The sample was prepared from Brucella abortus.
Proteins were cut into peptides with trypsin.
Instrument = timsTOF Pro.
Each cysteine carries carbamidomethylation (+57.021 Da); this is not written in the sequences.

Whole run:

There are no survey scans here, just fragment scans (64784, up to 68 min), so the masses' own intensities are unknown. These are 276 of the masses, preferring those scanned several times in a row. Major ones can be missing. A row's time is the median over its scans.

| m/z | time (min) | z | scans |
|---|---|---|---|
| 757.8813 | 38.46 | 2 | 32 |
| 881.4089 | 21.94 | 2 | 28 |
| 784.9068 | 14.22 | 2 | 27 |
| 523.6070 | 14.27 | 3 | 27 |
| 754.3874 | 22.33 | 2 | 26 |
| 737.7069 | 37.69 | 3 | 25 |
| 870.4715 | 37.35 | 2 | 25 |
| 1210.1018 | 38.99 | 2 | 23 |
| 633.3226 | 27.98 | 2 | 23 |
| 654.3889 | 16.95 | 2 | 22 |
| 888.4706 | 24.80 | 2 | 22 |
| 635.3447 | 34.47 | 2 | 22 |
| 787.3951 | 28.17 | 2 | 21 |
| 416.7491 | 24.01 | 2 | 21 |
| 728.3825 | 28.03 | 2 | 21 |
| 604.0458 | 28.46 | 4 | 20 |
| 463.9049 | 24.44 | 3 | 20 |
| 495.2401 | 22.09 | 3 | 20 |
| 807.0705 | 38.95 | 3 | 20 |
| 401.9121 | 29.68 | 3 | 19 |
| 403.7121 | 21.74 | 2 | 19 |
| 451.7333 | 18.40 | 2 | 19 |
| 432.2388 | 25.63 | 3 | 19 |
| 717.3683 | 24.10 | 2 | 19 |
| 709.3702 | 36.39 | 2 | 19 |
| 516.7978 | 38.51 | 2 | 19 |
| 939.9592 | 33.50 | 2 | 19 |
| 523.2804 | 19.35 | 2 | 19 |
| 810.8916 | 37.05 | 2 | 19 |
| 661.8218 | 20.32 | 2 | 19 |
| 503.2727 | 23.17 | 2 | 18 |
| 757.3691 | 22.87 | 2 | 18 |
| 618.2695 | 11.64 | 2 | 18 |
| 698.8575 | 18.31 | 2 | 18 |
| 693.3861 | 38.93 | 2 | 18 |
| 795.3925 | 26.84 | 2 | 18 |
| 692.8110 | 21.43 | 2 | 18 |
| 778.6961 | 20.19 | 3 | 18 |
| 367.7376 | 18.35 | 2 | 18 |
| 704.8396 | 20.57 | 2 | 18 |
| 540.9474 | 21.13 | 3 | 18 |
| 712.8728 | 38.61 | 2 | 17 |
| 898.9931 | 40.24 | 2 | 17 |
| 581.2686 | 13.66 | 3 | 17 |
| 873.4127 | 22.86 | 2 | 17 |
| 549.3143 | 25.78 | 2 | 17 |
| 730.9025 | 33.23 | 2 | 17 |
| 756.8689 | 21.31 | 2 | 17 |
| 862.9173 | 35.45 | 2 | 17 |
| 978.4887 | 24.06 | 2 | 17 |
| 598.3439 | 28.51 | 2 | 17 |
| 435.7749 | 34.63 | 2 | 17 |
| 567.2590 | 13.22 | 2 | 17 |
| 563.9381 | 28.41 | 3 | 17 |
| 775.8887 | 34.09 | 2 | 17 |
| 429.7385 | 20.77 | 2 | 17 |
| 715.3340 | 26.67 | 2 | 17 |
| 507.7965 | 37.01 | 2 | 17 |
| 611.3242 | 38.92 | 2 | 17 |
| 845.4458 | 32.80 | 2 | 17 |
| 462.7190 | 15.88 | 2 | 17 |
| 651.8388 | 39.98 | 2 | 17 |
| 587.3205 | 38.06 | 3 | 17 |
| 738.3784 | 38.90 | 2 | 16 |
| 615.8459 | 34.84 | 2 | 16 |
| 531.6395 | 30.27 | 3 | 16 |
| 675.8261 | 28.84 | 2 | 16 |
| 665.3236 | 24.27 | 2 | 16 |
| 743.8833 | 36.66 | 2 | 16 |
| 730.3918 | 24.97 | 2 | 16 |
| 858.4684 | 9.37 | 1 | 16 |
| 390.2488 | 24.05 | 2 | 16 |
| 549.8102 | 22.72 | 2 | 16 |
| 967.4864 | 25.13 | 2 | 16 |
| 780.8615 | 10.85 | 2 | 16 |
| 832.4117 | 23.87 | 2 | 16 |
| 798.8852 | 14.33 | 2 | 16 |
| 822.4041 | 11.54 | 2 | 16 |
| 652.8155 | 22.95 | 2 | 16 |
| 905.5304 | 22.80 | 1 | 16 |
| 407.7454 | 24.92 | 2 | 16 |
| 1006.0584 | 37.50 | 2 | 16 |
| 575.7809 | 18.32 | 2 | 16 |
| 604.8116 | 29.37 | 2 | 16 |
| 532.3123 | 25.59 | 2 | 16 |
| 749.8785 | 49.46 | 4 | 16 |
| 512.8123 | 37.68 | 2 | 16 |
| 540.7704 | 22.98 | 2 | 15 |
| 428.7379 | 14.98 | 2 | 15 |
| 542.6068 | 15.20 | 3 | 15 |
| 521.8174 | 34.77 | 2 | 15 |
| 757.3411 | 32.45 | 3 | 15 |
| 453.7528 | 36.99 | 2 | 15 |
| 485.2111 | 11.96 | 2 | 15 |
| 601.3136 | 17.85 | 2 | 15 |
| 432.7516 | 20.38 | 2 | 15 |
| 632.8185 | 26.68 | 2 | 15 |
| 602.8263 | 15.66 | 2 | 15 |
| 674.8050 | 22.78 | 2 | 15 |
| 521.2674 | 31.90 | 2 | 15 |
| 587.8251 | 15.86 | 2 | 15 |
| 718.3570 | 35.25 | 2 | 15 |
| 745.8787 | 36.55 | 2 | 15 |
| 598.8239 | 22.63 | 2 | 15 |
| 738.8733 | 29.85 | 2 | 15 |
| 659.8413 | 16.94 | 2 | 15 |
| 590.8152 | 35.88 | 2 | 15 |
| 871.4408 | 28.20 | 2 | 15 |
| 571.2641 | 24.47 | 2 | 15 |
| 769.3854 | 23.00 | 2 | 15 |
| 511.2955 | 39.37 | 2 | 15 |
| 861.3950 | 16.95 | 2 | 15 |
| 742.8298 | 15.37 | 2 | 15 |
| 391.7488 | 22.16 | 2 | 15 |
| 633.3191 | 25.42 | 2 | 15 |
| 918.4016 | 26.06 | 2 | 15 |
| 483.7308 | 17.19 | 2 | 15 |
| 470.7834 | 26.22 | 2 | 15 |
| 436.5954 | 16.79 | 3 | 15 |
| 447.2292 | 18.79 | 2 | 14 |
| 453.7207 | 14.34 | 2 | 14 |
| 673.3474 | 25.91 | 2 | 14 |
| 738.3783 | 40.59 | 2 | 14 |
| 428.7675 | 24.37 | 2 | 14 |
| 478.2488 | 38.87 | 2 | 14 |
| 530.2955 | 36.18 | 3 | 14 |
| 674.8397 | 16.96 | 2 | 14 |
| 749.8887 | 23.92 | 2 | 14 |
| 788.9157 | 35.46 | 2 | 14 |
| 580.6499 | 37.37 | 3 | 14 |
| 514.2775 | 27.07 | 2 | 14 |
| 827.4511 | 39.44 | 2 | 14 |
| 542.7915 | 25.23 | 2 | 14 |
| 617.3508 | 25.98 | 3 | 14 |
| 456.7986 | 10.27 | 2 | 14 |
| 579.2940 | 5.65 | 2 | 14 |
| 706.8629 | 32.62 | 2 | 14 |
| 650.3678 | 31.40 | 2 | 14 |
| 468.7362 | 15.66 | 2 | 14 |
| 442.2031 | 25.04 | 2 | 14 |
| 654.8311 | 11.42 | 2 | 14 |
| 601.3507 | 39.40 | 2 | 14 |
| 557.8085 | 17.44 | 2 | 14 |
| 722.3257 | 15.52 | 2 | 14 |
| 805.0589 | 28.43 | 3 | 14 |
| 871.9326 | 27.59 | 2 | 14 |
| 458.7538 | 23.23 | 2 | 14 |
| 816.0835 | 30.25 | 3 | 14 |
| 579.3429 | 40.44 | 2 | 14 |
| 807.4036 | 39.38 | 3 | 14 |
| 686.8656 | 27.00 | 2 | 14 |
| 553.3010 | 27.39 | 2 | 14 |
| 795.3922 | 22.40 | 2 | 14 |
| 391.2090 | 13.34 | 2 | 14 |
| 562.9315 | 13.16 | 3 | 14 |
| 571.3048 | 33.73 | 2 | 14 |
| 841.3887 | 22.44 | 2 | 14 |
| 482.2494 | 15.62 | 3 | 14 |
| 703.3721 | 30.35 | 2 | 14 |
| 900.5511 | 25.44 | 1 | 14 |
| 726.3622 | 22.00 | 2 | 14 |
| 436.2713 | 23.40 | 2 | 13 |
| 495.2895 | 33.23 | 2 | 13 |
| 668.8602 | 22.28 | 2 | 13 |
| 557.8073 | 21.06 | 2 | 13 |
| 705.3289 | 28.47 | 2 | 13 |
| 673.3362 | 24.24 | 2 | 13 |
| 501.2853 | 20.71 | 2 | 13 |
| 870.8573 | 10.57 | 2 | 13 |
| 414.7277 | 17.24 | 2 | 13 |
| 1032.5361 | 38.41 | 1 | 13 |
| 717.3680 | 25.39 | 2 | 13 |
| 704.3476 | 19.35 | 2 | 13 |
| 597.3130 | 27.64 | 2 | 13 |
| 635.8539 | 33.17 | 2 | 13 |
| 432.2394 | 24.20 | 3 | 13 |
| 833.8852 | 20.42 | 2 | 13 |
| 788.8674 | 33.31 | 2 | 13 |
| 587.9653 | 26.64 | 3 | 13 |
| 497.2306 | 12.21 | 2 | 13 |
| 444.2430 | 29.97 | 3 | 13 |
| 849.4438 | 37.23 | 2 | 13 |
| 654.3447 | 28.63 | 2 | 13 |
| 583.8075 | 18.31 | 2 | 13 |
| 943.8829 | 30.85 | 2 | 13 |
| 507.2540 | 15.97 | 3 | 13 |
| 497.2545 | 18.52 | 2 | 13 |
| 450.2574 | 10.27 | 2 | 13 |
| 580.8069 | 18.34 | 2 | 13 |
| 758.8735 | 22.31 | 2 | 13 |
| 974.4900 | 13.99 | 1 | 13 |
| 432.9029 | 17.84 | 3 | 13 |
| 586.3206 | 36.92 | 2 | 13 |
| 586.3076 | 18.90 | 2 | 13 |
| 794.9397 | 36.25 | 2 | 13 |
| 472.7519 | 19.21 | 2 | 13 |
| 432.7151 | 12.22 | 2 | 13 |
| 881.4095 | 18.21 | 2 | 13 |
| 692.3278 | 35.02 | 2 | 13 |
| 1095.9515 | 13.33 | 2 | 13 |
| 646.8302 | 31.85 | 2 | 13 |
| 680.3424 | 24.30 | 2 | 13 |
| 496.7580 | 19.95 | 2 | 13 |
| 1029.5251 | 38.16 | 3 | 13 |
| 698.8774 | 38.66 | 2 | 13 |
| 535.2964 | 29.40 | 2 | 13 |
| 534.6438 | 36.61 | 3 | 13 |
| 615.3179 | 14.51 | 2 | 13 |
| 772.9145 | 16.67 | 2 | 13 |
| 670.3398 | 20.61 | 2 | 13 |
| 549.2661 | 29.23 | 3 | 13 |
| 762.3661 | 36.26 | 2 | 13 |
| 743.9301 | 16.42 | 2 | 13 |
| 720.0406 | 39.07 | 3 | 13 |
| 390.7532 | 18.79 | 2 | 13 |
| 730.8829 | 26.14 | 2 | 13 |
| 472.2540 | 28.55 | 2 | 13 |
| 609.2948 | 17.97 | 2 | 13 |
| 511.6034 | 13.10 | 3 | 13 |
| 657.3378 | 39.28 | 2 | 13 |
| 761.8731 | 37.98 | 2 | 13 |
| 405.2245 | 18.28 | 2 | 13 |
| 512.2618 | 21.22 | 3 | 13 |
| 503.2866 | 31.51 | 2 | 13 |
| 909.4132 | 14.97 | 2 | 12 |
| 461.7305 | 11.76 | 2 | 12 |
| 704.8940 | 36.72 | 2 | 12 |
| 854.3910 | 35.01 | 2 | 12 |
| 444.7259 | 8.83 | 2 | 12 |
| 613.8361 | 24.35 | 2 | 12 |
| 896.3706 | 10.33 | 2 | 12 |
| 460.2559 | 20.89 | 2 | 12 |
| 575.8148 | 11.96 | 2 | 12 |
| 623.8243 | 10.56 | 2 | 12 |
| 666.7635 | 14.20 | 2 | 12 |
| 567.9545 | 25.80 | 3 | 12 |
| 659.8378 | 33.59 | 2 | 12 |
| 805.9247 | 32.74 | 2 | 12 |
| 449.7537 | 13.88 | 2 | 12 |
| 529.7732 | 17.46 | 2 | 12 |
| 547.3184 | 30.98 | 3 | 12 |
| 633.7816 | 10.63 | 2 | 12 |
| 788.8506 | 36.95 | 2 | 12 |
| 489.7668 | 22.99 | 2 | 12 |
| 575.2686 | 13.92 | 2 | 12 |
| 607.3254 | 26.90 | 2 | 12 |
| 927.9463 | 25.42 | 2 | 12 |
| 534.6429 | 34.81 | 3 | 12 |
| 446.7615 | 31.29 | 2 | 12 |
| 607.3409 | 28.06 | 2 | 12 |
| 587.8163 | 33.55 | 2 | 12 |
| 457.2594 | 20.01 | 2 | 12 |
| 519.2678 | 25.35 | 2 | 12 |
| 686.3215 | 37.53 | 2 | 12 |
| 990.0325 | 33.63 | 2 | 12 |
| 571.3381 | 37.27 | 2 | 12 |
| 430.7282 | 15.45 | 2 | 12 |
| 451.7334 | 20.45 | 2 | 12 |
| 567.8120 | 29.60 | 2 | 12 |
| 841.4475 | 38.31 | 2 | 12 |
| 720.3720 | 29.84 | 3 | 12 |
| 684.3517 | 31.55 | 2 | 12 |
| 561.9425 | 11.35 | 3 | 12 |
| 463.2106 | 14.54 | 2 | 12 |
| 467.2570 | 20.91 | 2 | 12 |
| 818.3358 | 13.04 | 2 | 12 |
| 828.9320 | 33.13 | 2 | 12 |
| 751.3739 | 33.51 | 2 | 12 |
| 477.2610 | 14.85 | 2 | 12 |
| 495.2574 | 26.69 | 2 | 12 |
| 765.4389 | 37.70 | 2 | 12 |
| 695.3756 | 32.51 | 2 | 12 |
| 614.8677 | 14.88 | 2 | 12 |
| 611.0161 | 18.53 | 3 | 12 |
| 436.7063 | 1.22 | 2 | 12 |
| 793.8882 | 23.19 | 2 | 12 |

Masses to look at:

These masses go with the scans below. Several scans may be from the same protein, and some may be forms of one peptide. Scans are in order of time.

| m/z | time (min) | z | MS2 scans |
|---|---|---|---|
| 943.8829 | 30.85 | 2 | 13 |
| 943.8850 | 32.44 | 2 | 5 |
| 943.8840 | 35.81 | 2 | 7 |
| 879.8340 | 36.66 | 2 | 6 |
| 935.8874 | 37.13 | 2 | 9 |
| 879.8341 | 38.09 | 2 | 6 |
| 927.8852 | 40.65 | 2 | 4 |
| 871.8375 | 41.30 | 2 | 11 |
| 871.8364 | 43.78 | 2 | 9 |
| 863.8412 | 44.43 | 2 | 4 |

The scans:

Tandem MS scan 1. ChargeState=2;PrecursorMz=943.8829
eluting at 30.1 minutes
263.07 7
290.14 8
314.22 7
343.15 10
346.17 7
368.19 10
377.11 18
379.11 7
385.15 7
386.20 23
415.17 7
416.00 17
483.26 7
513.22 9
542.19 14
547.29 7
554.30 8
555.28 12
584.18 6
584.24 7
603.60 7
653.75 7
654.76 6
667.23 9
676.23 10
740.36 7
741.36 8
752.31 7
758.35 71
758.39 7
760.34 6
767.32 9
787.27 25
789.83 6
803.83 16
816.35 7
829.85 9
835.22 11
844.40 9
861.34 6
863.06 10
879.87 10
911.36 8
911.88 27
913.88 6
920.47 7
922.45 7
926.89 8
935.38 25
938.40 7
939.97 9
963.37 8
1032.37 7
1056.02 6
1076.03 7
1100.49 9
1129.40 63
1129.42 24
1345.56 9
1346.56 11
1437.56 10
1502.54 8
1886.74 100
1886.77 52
Explained peaks:
y5	542.19
y8 +GGM	787.27
y11 +GGM	1032.37
y12 +P	1129.40
b4	386.20
b5 +P	483.26
b6 +A	554.30
b8 +GM[+15.9949]	758.35
b12	1100.49
b15 +GGM	1345.56
b18++ +GGM[+15.9949]	803.83
b19++ +D	861.34
y16-CH4SO	1437.56
b4-H2O	368.19
p-CH4SO++	911.88
p-NH3++	935.38
int PGGM	343.15
int GGM[+15.9949]D	377.11
b15 13C	1346.56
Assignment: KDAAPAGM[+15.9949]PGGMGGMGGM[+15.9949]DF 90%

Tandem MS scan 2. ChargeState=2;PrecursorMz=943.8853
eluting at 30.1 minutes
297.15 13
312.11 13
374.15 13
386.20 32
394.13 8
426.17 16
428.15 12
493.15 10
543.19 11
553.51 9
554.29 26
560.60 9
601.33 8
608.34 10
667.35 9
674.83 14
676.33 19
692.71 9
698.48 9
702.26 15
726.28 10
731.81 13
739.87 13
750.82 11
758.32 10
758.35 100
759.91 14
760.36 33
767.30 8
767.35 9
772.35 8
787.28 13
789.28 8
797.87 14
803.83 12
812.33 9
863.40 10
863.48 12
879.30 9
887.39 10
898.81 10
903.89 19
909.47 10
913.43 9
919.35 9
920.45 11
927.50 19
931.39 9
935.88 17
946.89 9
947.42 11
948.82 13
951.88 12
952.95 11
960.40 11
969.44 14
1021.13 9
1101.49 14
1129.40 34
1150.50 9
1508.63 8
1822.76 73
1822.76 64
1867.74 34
The same precursor as scan 1 and at about the same time. The peaks in common include that scan's b4, b6, b8, b18++, y8 and y12.
Explained peaks:
y3 +M[+15.9949]DF	428.15
y8	787.28
y12	1129.40
b4	386.20
b6 +PA	554.29
b8 +GM[+15.9949]	758.35
b11 +PGG	969.44
b18++	803.83
Assignment: KDAAPAGM[+15.9949]PGGMGGMGGM[+15.9949]DF 65%; else KDAAPAGM[+15.9949]PGGMGGM[+15.9949]GGMDF 20%; else KDAAPAGM[+15.9949]PGGM[+15.9949]GGMGGMDF 5%
Positional isomers that this scan does not fully resolve.

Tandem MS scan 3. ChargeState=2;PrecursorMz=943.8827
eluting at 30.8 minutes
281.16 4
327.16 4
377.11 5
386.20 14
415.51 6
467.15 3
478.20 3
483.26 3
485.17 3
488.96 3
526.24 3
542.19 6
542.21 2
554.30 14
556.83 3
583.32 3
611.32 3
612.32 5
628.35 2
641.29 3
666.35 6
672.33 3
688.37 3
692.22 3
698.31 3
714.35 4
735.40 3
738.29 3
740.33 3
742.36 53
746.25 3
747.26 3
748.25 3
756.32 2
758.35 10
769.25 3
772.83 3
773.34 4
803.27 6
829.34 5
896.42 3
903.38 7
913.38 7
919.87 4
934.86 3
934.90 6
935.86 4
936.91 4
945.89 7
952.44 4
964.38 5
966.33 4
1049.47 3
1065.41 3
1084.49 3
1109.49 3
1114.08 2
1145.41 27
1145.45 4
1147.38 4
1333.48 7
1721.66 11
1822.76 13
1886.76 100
Same precursor as scan 1. A modification may sit on another residue here, which would move the fragments between the two sites. The peaks in common include scan 1's b4, b5, b6 and y5.
Explained peaks:
y4	485.17
y5 +G	542.19
y7 +GM[+15.9949]	746.25
y8 +G	803.27
y12	1145.41
y14 +GM	1333.48
b4	386.20
b5 +P	483.26
b6 +A	554.30
b7 +G	611.32
b8 +M	742.36
b10 +PG	896.42
b12 +GM	1084.49
b19	1721.66
a7	583.32
p-H2O++	934.86
p	1886.76
Assignment: KDAAPAGMPGGMGGM[+15.9949]GGM[+15.9949]DF 99%

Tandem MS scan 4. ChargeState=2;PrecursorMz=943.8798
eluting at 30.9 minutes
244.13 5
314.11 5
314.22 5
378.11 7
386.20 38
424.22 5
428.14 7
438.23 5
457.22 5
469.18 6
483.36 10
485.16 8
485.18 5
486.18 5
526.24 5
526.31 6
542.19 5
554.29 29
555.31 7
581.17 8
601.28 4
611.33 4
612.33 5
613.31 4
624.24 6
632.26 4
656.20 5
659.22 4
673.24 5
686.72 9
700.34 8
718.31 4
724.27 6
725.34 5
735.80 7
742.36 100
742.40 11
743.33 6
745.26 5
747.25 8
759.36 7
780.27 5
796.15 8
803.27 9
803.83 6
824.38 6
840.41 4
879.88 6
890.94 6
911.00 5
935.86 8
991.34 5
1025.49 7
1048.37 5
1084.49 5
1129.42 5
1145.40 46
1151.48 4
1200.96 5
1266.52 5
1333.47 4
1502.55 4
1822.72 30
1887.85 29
The same precursor as scan 3 and at about the same time. The peaks in common include that scan's b6, b8, b12, y4, y5, y8, y12 and y14.
Explained peaks:
y3 +M[+15.9949]DF	428.14
y4 +G	485.18
y5 +G	542.19
y8 +GGM[+15.9949]	803.27
y10 +GM	991.34
y11 +G	1048.37
y12 +P	1145.40
y14 +GM	1333.47
b2 +KD	244.13
b4 +AA	386.20
b6 +PA	554.29
b8 +GM	742.36
b12	1084.49
b18++	803.83
b8-NH3	725.34
Assignment: KDAAPAGMPGGMGGM[+15.9949]GGM[+15.9949]DF 90%; else KDAAPAGMPGGM[+15.9949]GGMGGM[+15.9949]DF 5%
Positional isomers that this scan does not fully resolve.

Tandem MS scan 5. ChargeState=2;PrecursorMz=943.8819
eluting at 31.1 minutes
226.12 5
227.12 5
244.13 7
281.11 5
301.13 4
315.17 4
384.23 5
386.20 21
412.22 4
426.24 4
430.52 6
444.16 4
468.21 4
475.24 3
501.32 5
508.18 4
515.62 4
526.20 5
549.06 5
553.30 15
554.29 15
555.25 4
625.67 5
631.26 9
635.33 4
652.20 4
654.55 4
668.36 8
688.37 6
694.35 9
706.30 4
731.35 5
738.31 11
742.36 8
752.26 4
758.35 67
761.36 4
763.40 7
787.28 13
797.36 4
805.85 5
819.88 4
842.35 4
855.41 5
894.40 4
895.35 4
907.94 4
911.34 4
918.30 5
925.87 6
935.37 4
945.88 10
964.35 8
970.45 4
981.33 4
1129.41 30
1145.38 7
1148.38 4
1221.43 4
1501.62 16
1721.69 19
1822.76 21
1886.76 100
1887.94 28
Same precursor as scan 3 and at about the same time. A modification may sit on another residue here, which would move the fragments between the two sites. The peaks in common include scan 3's b4, b6 and b19.
Explained peaks:
y2 +DF	281.11
y5 +GGM	526.20
y8 +GGM[+15.9949]	787.28
y12	1129.41
b2 +KD	244.13
b3 +A	315.17
b4 +A	386.20
b6 +PA	554.29
b8 +GM[+15.9949]	758.35
b9 +P	855.41
b17++	738.31
b19 +MD	1721.69
y5-H2O	508.18
y10-CH4SO	911.34
b2-H2O	226.12
b8-CH4SO	694.35
b10-H2O	894.40
p-NH3++	935.37
p	1886.76
Assignment: KDAAPAGM[+15.9949]PGGMGGM[+15.9949]GGMDF 80%; else KDAAPAGM[+15.9949]PGGM[+15.9949]GGMGGMDF 20%
Positional isomers that this scan does not fully resolve.

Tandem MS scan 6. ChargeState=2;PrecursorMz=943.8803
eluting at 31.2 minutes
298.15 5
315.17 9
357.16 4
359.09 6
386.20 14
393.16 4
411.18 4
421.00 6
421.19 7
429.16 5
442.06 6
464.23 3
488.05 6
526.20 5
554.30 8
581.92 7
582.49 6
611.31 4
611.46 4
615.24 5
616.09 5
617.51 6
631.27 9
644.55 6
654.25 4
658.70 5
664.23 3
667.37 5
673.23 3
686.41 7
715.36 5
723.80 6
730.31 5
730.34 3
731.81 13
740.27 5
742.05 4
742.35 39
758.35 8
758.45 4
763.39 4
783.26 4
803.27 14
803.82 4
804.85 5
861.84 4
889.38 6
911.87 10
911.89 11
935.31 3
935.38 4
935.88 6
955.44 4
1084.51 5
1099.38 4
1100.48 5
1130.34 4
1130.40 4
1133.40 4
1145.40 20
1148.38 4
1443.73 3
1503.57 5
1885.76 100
Same precursor as scan 4 and at about the same time. A modification may sit on another residue here, which would move the fragments between the two sites. The peaks in common include scan 4's b4, b6, b8, b18++ and y12.
Explained peaks:
y6	673.23
y12	1145.40
b3 +KDA	315.17
b4 +A	386.20
b6 +PA	554.30
b7 +G	611.31
b8 +M	742.35
b12	1100.48
b17++	730.31
b18++ +M[+15.9949]	803.82
p-NH3++	935.38
p-NH3++ 13C	935.88
Assignment: KDAAPAGMPGGM[+15.9949]GGMGGM[+15.9949]DF 55%; else KDAAPAGMPGGM[+15.9949]GGM[+15.9949]GGMDF 30%; else KDAAPAGMPGGMGGM[+15.9949]GGM[+15.9949]DF 5%
Positional isomers that this scan does not fully resolve.

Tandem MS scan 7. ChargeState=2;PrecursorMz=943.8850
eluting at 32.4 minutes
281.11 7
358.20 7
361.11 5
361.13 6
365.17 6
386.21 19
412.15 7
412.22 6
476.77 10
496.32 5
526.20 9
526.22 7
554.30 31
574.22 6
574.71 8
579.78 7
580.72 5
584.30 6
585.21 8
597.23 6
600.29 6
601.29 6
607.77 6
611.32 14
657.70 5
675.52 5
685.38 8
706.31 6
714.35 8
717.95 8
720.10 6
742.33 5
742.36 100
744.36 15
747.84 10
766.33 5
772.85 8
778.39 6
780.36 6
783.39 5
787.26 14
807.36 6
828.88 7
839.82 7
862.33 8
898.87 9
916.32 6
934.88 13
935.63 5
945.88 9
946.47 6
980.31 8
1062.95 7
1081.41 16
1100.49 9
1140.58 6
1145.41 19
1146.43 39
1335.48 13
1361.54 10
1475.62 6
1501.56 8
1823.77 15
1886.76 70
Same precursor as scan 1, but 2 min later. A modification may sit on another residue here, which would move the fragments between the two sites. The peaks in common include that scan's b4, b6 and b12.
Explained peaks:
y2 +DF	281.11
y3 +M	412.15
y5 +GG	526.20
y12	1145.41
y16	1501.56
b4	386.21
b6 +PA	554.30
b7 +G	611.32
b8 +M	742.36
b12	1100.49
b14++ +GG	607.77
b17 +M[+15.9949]GG	1475.62
y12-CH4SO	1081.41
p-H2O++	934.88
p	1886.76
Assignment: KDAAPAGMPGGM[+15.9949]GGM[+15.9949]GGMDF 90%

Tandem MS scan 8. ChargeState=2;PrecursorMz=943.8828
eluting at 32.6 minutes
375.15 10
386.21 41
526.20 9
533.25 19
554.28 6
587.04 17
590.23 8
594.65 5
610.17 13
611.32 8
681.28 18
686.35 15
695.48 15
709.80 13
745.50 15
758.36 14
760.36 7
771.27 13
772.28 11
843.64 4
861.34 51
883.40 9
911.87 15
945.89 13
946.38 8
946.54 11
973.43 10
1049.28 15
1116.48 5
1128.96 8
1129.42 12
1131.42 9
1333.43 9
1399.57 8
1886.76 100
Same precursor as scan 1, but 2 min later. A modification may sit on another residue here, which would move the fragments between the two sites. Shared peaks include that scan's b4, b6, b8, b19++ and y12.
Explained peaks:
y5	526.20
y8 +GGM	771.27
y12	1129.42
b4	386.21
b6 +PA	554.28
b7 +G	611.32
b8 +M[+15.9949]	758.36
b12	1116.48
b15++ +GGM	681.28
b16++ +G	709.80
b19++ +GMD	861.34
p	1886.76
Assignment: KDAAPAGM[+15.9949]PGGM[+15.9949]GGMGGMDF 80%; else KDAAPAGM[+15.9949]PGGMGGM[+15.9949]GGMDF 5%
Positional isomers that this scan does not fully resolve.

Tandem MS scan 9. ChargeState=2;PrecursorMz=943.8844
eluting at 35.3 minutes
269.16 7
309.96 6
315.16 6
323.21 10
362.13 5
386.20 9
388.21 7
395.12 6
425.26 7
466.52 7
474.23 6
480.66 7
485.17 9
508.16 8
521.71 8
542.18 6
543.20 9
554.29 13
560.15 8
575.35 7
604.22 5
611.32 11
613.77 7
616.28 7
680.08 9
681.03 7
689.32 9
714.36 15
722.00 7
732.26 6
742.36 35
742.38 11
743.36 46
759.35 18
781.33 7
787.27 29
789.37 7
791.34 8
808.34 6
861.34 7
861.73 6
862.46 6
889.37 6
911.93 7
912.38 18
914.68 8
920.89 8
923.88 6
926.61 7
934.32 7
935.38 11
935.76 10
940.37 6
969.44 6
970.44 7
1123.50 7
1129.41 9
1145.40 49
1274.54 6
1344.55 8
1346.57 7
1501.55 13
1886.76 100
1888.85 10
Same precursor as scan 7, but 3 min later. A modification may sit on another residue here, which would move the fragments between the two sites. Shared peaks include scan 7's b4, b6, b7, b8, y12 and y16.
Explained peaks:
y4	485.17
y8	787.27
y9 +M[+15.9949]	934.32
y12 +PGG	1145.40
y16	1501.55
b3 +KDA	315.16
b4 +A	386.20
b6 +PA	554.29
b7 +G	611.32
b8 +M	742.36
b19++	861.34
a8	714.36
p-NH3++	935.38
p	1886.76
Assignment: KDAAPAGMPGGM[+15.9949]GGMGGM[+15.9949]DF 60%; else KDAAPAGMPGGM[+15.9949]GGM[+15.9949]GGMDF 25%
Positional isomers that this scan does not fully resolve.

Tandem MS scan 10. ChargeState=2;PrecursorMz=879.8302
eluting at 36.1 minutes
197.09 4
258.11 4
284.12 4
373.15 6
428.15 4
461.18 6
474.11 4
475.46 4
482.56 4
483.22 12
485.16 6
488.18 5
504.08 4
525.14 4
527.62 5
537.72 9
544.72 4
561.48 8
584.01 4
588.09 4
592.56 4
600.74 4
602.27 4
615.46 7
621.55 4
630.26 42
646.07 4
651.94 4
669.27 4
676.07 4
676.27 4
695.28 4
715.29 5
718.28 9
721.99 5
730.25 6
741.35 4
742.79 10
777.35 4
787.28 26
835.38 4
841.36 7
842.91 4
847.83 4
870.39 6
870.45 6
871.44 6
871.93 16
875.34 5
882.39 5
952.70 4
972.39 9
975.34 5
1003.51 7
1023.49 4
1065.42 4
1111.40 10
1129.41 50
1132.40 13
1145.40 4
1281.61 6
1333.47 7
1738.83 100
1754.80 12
Against scan 4, the neutral mass is about 128.10 Da lighter. Shared peaks include scan 4's y3 and y14. Moved by the same mass: that scan's b4 to 258.11 (b3 here).
Explained peaks:
y3 +M[+15.9949]DF	428.15
y4 +G	485.16
y7 +GMG	730.25
y8 +G	787.28
y10 +GM	975.34
y12 +PG	1129.41
y14 +GM[+15.9949]	1333.47
b3 +DAA	258.11
b6 +PAG	483.22
b7 +M[+15.9949]	630.26
b10 +PGG	841.36
b11 +M	972.39
y12-CH4SO	1065.42
y12-H2O	1111.40
b10-CH4SO	777.35
p-CH4SO++	847.83
int PAGM[+15.9949]	373.15
Assignment: DAAPAGM[+15.9949]PGGMGGMGGM[+15.9949]DF 95%

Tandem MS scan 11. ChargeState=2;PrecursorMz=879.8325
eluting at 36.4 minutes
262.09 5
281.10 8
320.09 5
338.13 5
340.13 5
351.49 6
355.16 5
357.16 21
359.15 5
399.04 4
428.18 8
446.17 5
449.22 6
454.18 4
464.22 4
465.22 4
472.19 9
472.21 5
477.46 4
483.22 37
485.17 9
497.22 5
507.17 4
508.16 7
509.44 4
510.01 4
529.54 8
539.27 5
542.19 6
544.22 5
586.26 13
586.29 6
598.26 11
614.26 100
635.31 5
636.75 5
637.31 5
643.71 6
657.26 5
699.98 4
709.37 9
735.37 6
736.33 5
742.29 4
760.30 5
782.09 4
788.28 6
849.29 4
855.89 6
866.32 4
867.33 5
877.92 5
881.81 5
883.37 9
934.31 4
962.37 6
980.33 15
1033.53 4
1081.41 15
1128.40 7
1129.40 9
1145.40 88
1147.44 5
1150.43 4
Against scan 4, this peptide measures about 128.09 Da lighter. Shared peaks include scan 4's y4, y5 and y12. Moved by the same mass: that scan's b8 to 614.26 (b7 here).
Explained peaks:
y4	485.17
y5 +G	542.19
y9	934.31
y12 +PGG	1145.40
b4	355.16
b6 +AG	483.22
b7 +M	614.26
y12-CH4SO	1081.41
a7	586.26
int PAGM	357.16
Assignment: DAAPAGMPGGM[+15.9949]GGMGGM[+15.9949]DF 55%; else DAAPAGMPGGMGGM[+15.9949]GGM[+15.9949]DF 30%
Positional isomers that this scan does not fully resolve.

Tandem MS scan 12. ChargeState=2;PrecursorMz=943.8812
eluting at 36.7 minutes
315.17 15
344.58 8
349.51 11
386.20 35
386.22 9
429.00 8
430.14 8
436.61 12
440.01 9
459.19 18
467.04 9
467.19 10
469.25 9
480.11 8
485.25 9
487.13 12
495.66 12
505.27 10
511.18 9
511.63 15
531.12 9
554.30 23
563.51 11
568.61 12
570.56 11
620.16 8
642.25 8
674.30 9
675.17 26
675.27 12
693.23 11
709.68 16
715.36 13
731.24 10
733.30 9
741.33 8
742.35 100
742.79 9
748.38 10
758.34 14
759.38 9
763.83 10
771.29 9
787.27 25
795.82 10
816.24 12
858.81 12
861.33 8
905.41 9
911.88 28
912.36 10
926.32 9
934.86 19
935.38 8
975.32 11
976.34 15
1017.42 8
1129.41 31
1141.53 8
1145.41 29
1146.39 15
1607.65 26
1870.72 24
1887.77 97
Explained peaks:
y8	787.27
y12	1145.41
b3 +KDA	315.17
b4 +A	386.20
b6 +PA	554.30
b8 +GM	742.35
b19++	861.33
p-CH4SO++	911.88
p-H2O++	934.86
p-NH3++	935.38
Assignment: KDAAPAGMPGGM[+15.9949]GGM[+15.9949]GGMDF 25%; else KDAAPAGMPGGM[+15.9949]GGMGGM[+15.9949]DF 20%; else KDAAPAGM[+15.9949]PGGMGGM[+15.9949]GGMDF 15%; else KDAAPAGM[+15.9949]PGGMGGMGGM[+15.9949]DF 15%
Positional isomers that this scan does not fully resolve.

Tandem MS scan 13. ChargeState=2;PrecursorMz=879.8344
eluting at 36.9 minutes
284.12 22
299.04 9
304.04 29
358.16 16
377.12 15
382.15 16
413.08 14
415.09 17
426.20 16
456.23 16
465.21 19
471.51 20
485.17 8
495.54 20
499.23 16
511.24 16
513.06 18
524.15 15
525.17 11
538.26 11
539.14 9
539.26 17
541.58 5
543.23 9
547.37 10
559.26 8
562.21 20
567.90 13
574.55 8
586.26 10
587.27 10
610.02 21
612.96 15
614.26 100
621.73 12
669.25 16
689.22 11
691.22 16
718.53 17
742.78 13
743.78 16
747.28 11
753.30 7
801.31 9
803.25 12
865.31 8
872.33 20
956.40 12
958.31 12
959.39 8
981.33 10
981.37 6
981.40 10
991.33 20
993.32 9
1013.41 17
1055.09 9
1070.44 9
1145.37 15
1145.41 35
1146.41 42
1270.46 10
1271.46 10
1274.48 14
Against scan 4, the neutral mass is about 128.09 Da lighter. The peaks in common include that scan's y4, y10 and y12. Shifted by that mass: that scan's b6 to 426.20 (b5 here), b8 to 614.26 (b7 here), b12 to 956.40 (b11 here).
Explained peaks:
y4	485.17
y6 +M[+15.9949]G	689.22
y10	991.33
y12 +PG	1145.41
b5	426.20
b7 +GM	614.26
b11	956.40
b12 +G	1013.41
b13 +G	1070.44
b15 +M[+15.9949]G	1274.48
b6-H2O	465.21
a7	586.26
y12 13C	1146.41
Assignment: DAAPAGMPGGMGGM[+15.9949]GGM[+15.9949]DF 90%

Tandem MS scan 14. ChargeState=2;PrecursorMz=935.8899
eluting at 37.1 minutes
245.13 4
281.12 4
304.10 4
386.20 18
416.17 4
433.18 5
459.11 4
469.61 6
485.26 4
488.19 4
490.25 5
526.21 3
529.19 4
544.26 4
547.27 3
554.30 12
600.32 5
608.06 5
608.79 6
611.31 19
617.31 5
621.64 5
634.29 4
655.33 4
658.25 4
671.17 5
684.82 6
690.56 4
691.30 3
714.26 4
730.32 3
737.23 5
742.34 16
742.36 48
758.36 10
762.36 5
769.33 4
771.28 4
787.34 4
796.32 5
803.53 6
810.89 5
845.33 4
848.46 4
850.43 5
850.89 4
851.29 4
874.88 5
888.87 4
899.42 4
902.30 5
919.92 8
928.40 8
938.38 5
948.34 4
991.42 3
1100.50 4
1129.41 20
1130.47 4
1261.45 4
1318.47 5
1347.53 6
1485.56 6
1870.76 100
Against scan 4, this peptide measures about 15.98 Da lighter. Recurring here: that scan's b4, b6 and b8. Moved by the same mass: scan 4's y12 to 1129.41.
Explained peaks:
y7	714.26
y8 +G	771.28
y12	1129.41
y16	1485.56
b4	386.20
b6 +PA	554.30
b7 +G	611.31
b8 +M	742.36
b12	1100.50
b17++	730.32
p	1870.76
Assignment: KDAAPAGMPGGM[+15.9949]GGMGGMDF 90%

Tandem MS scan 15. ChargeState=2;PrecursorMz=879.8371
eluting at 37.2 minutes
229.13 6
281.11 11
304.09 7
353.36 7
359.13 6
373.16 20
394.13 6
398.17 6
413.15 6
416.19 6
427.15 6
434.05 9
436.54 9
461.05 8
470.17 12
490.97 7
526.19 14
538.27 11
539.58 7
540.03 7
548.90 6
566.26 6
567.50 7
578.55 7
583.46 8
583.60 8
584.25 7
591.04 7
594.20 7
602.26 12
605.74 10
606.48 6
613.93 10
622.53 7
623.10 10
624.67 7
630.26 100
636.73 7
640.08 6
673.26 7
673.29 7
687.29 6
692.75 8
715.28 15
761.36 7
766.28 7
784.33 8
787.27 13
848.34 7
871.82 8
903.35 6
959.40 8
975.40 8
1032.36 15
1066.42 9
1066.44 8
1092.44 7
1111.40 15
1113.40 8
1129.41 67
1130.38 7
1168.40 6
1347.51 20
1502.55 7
Same precursor as scan 10. A modification may sit on another residue here, which would move the fragments between the two sites. Shared peaks include that scan's b7, y8 and y12.
Explained peaks:
y2 +DF	281.11
y5 +GGM	526.19
y8 +GGM[+15.9949]	787.27
y11 +GGM	1032.36
y12 +P	1129.41
b7	630.26
b9 +PG	784.33
b16	1347.51
y12-H2O	1111.40
b7-CH4SO	566.26
a7	602.26
int GMD	304.09
int PAGM[+15.9949]	373.16
Assignment: DAAPAGM[+15.9949]PGGMGGM[+15.9949]GGMDF 85%; else DAAPAGM[+15.9949]PGGM[+15.9949]GGMGGMDF 5%
Positional isomers that this scan does not fully resolve.

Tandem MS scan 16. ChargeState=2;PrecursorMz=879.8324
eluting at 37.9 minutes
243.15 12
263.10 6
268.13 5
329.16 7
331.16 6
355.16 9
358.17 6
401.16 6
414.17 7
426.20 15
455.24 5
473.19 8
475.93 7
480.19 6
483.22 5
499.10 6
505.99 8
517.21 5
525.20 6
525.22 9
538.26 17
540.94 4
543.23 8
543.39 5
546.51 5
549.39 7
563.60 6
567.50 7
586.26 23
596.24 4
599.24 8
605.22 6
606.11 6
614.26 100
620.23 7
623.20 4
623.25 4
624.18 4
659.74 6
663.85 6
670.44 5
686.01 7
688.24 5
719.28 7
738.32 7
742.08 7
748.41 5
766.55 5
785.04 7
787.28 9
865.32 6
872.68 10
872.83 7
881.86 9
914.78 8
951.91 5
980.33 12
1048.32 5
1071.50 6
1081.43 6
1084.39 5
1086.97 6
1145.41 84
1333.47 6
Explained peaks:
y8	787.28
y12	1145.41
y14 +GM	1333.47
b4	355.16
b5 +A	426.20
b6 +G	483.22
b7 +M	614.26
a7	586.26
Assignment: DAAPAGMPGGM[+15.9949]GGM[+15.9949]GGMDF 45%; else DAAPAGMPGGM[+15.9949]GGMGGM[+15.9949]DF 40%
Positional isomers that this scan does not fully resolve.

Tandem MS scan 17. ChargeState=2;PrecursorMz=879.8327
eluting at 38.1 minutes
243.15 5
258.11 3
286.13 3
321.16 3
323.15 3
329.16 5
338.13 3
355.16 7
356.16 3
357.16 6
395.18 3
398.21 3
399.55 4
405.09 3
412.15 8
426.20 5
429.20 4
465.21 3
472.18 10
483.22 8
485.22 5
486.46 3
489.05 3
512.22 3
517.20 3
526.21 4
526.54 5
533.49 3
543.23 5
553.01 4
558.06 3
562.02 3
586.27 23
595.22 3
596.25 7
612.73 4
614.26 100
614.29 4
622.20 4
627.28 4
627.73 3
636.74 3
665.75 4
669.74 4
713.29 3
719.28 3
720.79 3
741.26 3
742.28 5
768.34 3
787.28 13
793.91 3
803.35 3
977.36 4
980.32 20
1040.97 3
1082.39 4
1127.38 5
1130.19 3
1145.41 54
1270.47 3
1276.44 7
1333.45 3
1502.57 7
Same precursor as scan 13. A modification may sit on another residue here, which would move the fragments between the two sites. The peaks in common include that scan's b5, b7 and y12.
Explained peaks:
y3 +MDF	412.15
y8	787.28
y12	1145.41
y13 +M	1276.44
y14 +G	1333.45
b3 +DAA	258.11
b4 +P	355.16
b5 +A	426.20
b6 +G	483.22
b7 +M	614.26
b9 +PG	768.34
y12-H2O	1127.38
b6-H2O	465.21
b7-H2O	596.25
a7	586.27
int PAGM	357.16
Assignment: DAAPAGMPGGM[+15.9949]GGM[+15.9949]GGMDF 80%; else DAAPAGMPGGM[+15.9949]GGMGGM[+15.9949]DF 5%
Positional isomers that this scan does not fully resolve.

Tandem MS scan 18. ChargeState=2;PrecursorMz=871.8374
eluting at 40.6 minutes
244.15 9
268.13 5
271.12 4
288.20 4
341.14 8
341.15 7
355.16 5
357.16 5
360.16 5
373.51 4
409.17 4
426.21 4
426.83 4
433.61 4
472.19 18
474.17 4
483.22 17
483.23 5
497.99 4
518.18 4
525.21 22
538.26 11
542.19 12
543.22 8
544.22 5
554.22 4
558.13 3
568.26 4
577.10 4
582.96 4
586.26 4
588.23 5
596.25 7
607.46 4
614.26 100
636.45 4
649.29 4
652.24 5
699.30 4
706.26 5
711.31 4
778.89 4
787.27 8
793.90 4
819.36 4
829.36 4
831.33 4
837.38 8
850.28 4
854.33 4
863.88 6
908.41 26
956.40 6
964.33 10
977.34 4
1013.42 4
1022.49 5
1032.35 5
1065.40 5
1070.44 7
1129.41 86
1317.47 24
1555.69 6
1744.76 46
Against scan 10, this peptide measures about 15.99 Da lighter. Recurring here: that scan's b6, y8 and y12. Shifted by that mass: scan 10's b7 to 614.26, b11 to 956.40, y14 to 1317.47.
Explained peaks:
y5	542.19
y8 +GGM	787.27
y11 +GGM	1032.35
y12 +P	1129.41
y14 +GM	1317.47
b4	355.16
b6 +AG	483.22
b7 +M	614.26
b8 +P	711.31
b11 +GGM	956.40
b12 +G	1013.42
b13 +G	1070.44
b7-H2O	596.25
int PAGM	357.16
Assignment: DAAPAGMPGGMGGMGGM[+15.9949]DF 95%; else DAAPAGMPGGMGGM[+15.9949]GGMDF 5%
Positional isomers that this scan does not fully resolve.

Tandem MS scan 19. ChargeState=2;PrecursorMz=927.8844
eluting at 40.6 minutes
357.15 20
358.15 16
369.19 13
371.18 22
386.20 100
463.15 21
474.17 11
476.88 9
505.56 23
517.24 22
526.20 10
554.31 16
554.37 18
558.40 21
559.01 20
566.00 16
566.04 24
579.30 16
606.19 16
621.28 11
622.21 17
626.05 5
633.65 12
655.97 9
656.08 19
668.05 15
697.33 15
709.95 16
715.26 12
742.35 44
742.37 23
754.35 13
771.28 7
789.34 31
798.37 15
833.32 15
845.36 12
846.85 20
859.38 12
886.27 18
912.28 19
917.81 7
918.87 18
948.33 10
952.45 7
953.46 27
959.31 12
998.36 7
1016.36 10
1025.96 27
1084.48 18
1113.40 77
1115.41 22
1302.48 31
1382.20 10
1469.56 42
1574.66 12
Compared with scan 14, the neutral mass is about 16.01 Da lighter. Shared peaks include that scan's b4, b8 and y8. Moved by the same mass: scan 14's b12 to 1084.48, y12 to 1113.40, y16 to 1469.56.
Explained peaks:
y5	526.20
y8 +GGM	771.28
y11 +GGM	1016.36
y12 +P	1113.40
y16	1469.56
b4	386.20
b8	742.35
b11 +PGG	953.46
b12 +M	1084.48
b18	1574.66
b19++ +D	845.36
y11-H2O	998.36
p-H2O++	918.87
Assignment: KDAAPAGMPGGMGGMGGMDF 90%

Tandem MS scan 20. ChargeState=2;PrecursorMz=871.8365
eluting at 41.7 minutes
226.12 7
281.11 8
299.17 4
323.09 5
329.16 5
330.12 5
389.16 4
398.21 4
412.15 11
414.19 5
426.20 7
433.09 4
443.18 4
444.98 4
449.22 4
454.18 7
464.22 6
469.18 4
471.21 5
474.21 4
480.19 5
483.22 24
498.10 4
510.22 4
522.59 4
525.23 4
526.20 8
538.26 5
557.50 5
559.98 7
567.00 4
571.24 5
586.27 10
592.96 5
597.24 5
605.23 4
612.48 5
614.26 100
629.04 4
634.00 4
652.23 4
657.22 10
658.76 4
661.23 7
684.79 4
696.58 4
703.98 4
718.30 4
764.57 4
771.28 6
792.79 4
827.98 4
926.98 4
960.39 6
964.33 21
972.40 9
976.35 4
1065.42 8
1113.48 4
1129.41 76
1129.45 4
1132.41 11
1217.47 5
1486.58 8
Same precursor as scan 18. A modification may sit on another residue here, which would move the fragments between the two sites. The peaks in common include that scan's b6, b7 and y12.
Explained peaks:
y2 +DF	281.11
y3 +M	412.15
y4 +G	469.18
y5 +G	526.20
y8 +GGM	771.28
y12	1129.41
b5	426.20
b6 +G	483.22
b7 +M	614.26
b11	972.40
b14 +GGM	1217.47
a5	398.21
int PAG	226.12
Assignment: DAAPAGMPGGM[+15.9949]GGMGGMDF 90%

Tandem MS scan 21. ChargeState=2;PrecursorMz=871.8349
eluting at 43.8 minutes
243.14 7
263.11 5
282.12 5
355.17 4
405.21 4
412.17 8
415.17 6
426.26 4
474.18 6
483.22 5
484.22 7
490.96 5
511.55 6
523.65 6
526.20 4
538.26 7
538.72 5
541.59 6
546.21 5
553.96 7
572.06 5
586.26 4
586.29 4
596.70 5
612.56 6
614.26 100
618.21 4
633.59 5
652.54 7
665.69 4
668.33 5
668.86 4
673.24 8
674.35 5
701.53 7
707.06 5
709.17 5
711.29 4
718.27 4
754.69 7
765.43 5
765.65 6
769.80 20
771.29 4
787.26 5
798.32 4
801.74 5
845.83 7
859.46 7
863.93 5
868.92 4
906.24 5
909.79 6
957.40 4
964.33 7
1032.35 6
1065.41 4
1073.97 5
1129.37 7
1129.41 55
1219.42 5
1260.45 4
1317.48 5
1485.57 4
Same precursor as scan 20, but 2 min later. Shared peaks include scan 20's b6, b7, y5, y8 and y12.
Explained peaks:
y5	526.20
y8 +GGM	771.29
y11 +GGM[+15.9949]	1032.35
y12 +P	1129.41
y13 +M	1260.45
y14 +G	1317.48
y16 +PA	1485.57
b4	355.17
b6 +AG	483.22
b7 +M	614.26
y12-CH4SO	1065.41
a7	586.26
Assignment: DAAPAGMPGGM[+15.9949]GGMGGMDF 70%; else DAAPAGMPGGMGGM[+15.9949]GGMDF 20%
Positional isomers that this scan does not fully resolve.

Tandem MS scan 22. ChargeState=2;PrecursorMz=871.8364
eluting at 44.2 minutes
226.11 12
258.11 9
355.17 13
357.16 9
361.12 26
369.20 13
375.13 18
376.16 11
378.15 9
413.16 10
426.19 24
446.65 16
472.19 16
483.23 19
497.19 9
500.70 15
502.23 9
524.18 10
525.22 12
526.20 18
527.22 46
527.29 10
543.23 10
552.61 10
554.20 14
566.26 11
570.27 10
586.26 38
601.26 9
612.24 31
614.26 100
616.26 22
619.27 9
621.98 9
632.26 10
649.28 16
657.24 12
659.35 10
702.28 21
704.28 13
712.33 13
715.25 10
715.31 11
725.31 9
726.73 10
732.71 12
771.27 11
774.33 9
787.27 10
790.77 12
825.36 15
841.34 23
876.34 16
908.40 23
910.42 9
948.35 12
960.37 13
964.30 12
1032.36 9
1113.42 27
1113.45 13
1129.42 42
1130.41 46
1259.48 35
Same precursor as scan 20, but 3 min later. Recurring here: scan 20's b6, b7, y5, y8 and y12.
Explained peaks:
y5	526.20
y6 +M	657.24
y8 +GG	771.27
y11 +GGM[+15.9949]	1032.36
y12 +P	1129.42
b3 +DAA	258.11
b4 +P	355.17
b6 +AG	483.23
b7 +M	614.26
b10 +PGG	825.36
a7	586.26
Assignment: DAAPAGMPGGM[+15.9949]GGMGGMDF 65%; else DAAPAGMPGGMGGM[+15.9949]GGMDF 25%; else DAAPAGMPGGMGGMGGM[+15.9949]DF 10%
Positional isomers that this scan does not fully resolve.

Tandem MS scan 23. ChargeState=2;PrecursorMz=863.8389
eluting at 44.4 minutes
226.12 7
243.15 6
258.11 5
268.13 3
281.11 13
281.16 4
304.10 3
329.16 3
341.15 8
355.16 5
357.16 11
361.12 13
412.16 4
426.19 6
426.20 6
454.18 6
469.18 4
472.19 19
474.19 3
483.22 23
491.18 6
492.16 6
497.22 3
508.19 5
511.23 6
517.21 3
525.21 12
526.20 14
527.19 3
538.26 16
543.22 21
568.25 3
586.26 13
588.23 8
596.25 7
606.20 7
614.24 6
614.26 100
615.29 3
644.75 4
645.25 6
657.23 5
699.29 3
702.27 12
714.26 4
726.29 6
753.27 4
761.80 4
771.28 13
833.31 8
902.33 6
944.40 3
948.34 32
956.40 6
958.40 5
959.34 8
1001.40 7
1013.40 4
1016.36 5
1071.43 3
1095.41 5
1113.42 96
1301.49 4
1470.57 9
Relative to scan 20, the neutral mass is about 16.00 Da lighter. Shared peaks include that scan's b5, b6, b7, y2, y3, y4, y5 and y8. Shifted by that mass: that scan's b11 to 956.40, y12 to 1113.42.
Explained peaks:
y2 +DF	281.11
y3 +M	412.16
y4 +G	469.18
y5 +G	526.20
y6 +M	657.23
y7 +G	714.26
y8 +G	771.28
y9 +M	902.33
y10 +G	959.34
y11 +G	1016.36
y12 +P	1113.42
y14 +GM	1301.49
b3 +DAA	258.11
b4 +P	355.16
b5 +A	426.20
b6 +G	483.22
b7 +M	614.26
b11	956.40
b12 +G	1013.40
y5-H2O	508.19
y8-H2O	753.27
y12-H2O	1095.41
b7-H2O	596.25
a7	586.26
int GMD	304.10
int PAGM	357.16
int GGMD	361.12
int PAGMPG	511.23
Assignment: DAAPAGMPGGMGGMGGMDF 99%

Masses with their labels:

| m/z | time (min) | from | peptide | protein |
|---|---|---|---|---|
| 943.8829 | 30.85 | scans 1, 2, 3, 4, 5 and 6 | KDAAPAGMPGGMGGM[+15.9949]GGM[+15.9949]DF | groEL |
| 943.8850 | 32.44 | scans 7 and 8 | KDAAPAGMPGGM[+15.9949]GGM[+15.9949]GGMDF | groEL |
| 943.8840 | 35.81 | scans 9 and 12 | KDAAPAGMPGGM[+15.9949]GGMGGM[+15.9949]DF (site uncertain) | groEL |
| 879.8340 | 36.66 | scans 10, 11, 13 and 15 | DAAPAGM[+15.9949]PGGMGGMGGM[+15.9949]DF | groEL |
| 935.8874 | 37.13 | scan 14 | KDAAPAGMPGGM[+15.9949]GGMGGMDF | groEL |
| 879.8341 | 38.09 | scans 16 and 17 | DAAPAGMPGGM[+15.9949]GGM[+15.9949]GGMDF (site uncertain) | groEL |
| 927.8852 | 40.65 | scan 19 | KDAAPAGMPGGMGGMGGMDF | groEL |
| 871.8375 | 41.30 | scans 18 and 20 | DAAPAGMPGGMGGMGGM[+15.9949]DF (site uncertain) | groEL |
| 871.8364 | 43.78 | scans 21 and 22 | DAAPAGMPGGM[+15.9949]GGMGGMDF (site uncertain) | groEL |
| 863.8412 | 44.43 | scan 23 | DAAPAGMPGGMGGMGGMDF | groEL |

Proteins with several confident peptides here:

- Scans 1, 2, 3, 4, 5, 6, 7, 8, 9, 10, 11, 13, 14, 15, 16, 17, 18, 19, 20, 21, 22 and 23: 2 peptides of Chaperonin GroEL (groEL, P0CB35). These scans cover residues 527-546 of its 546 residues. Scan 12 may belong here too.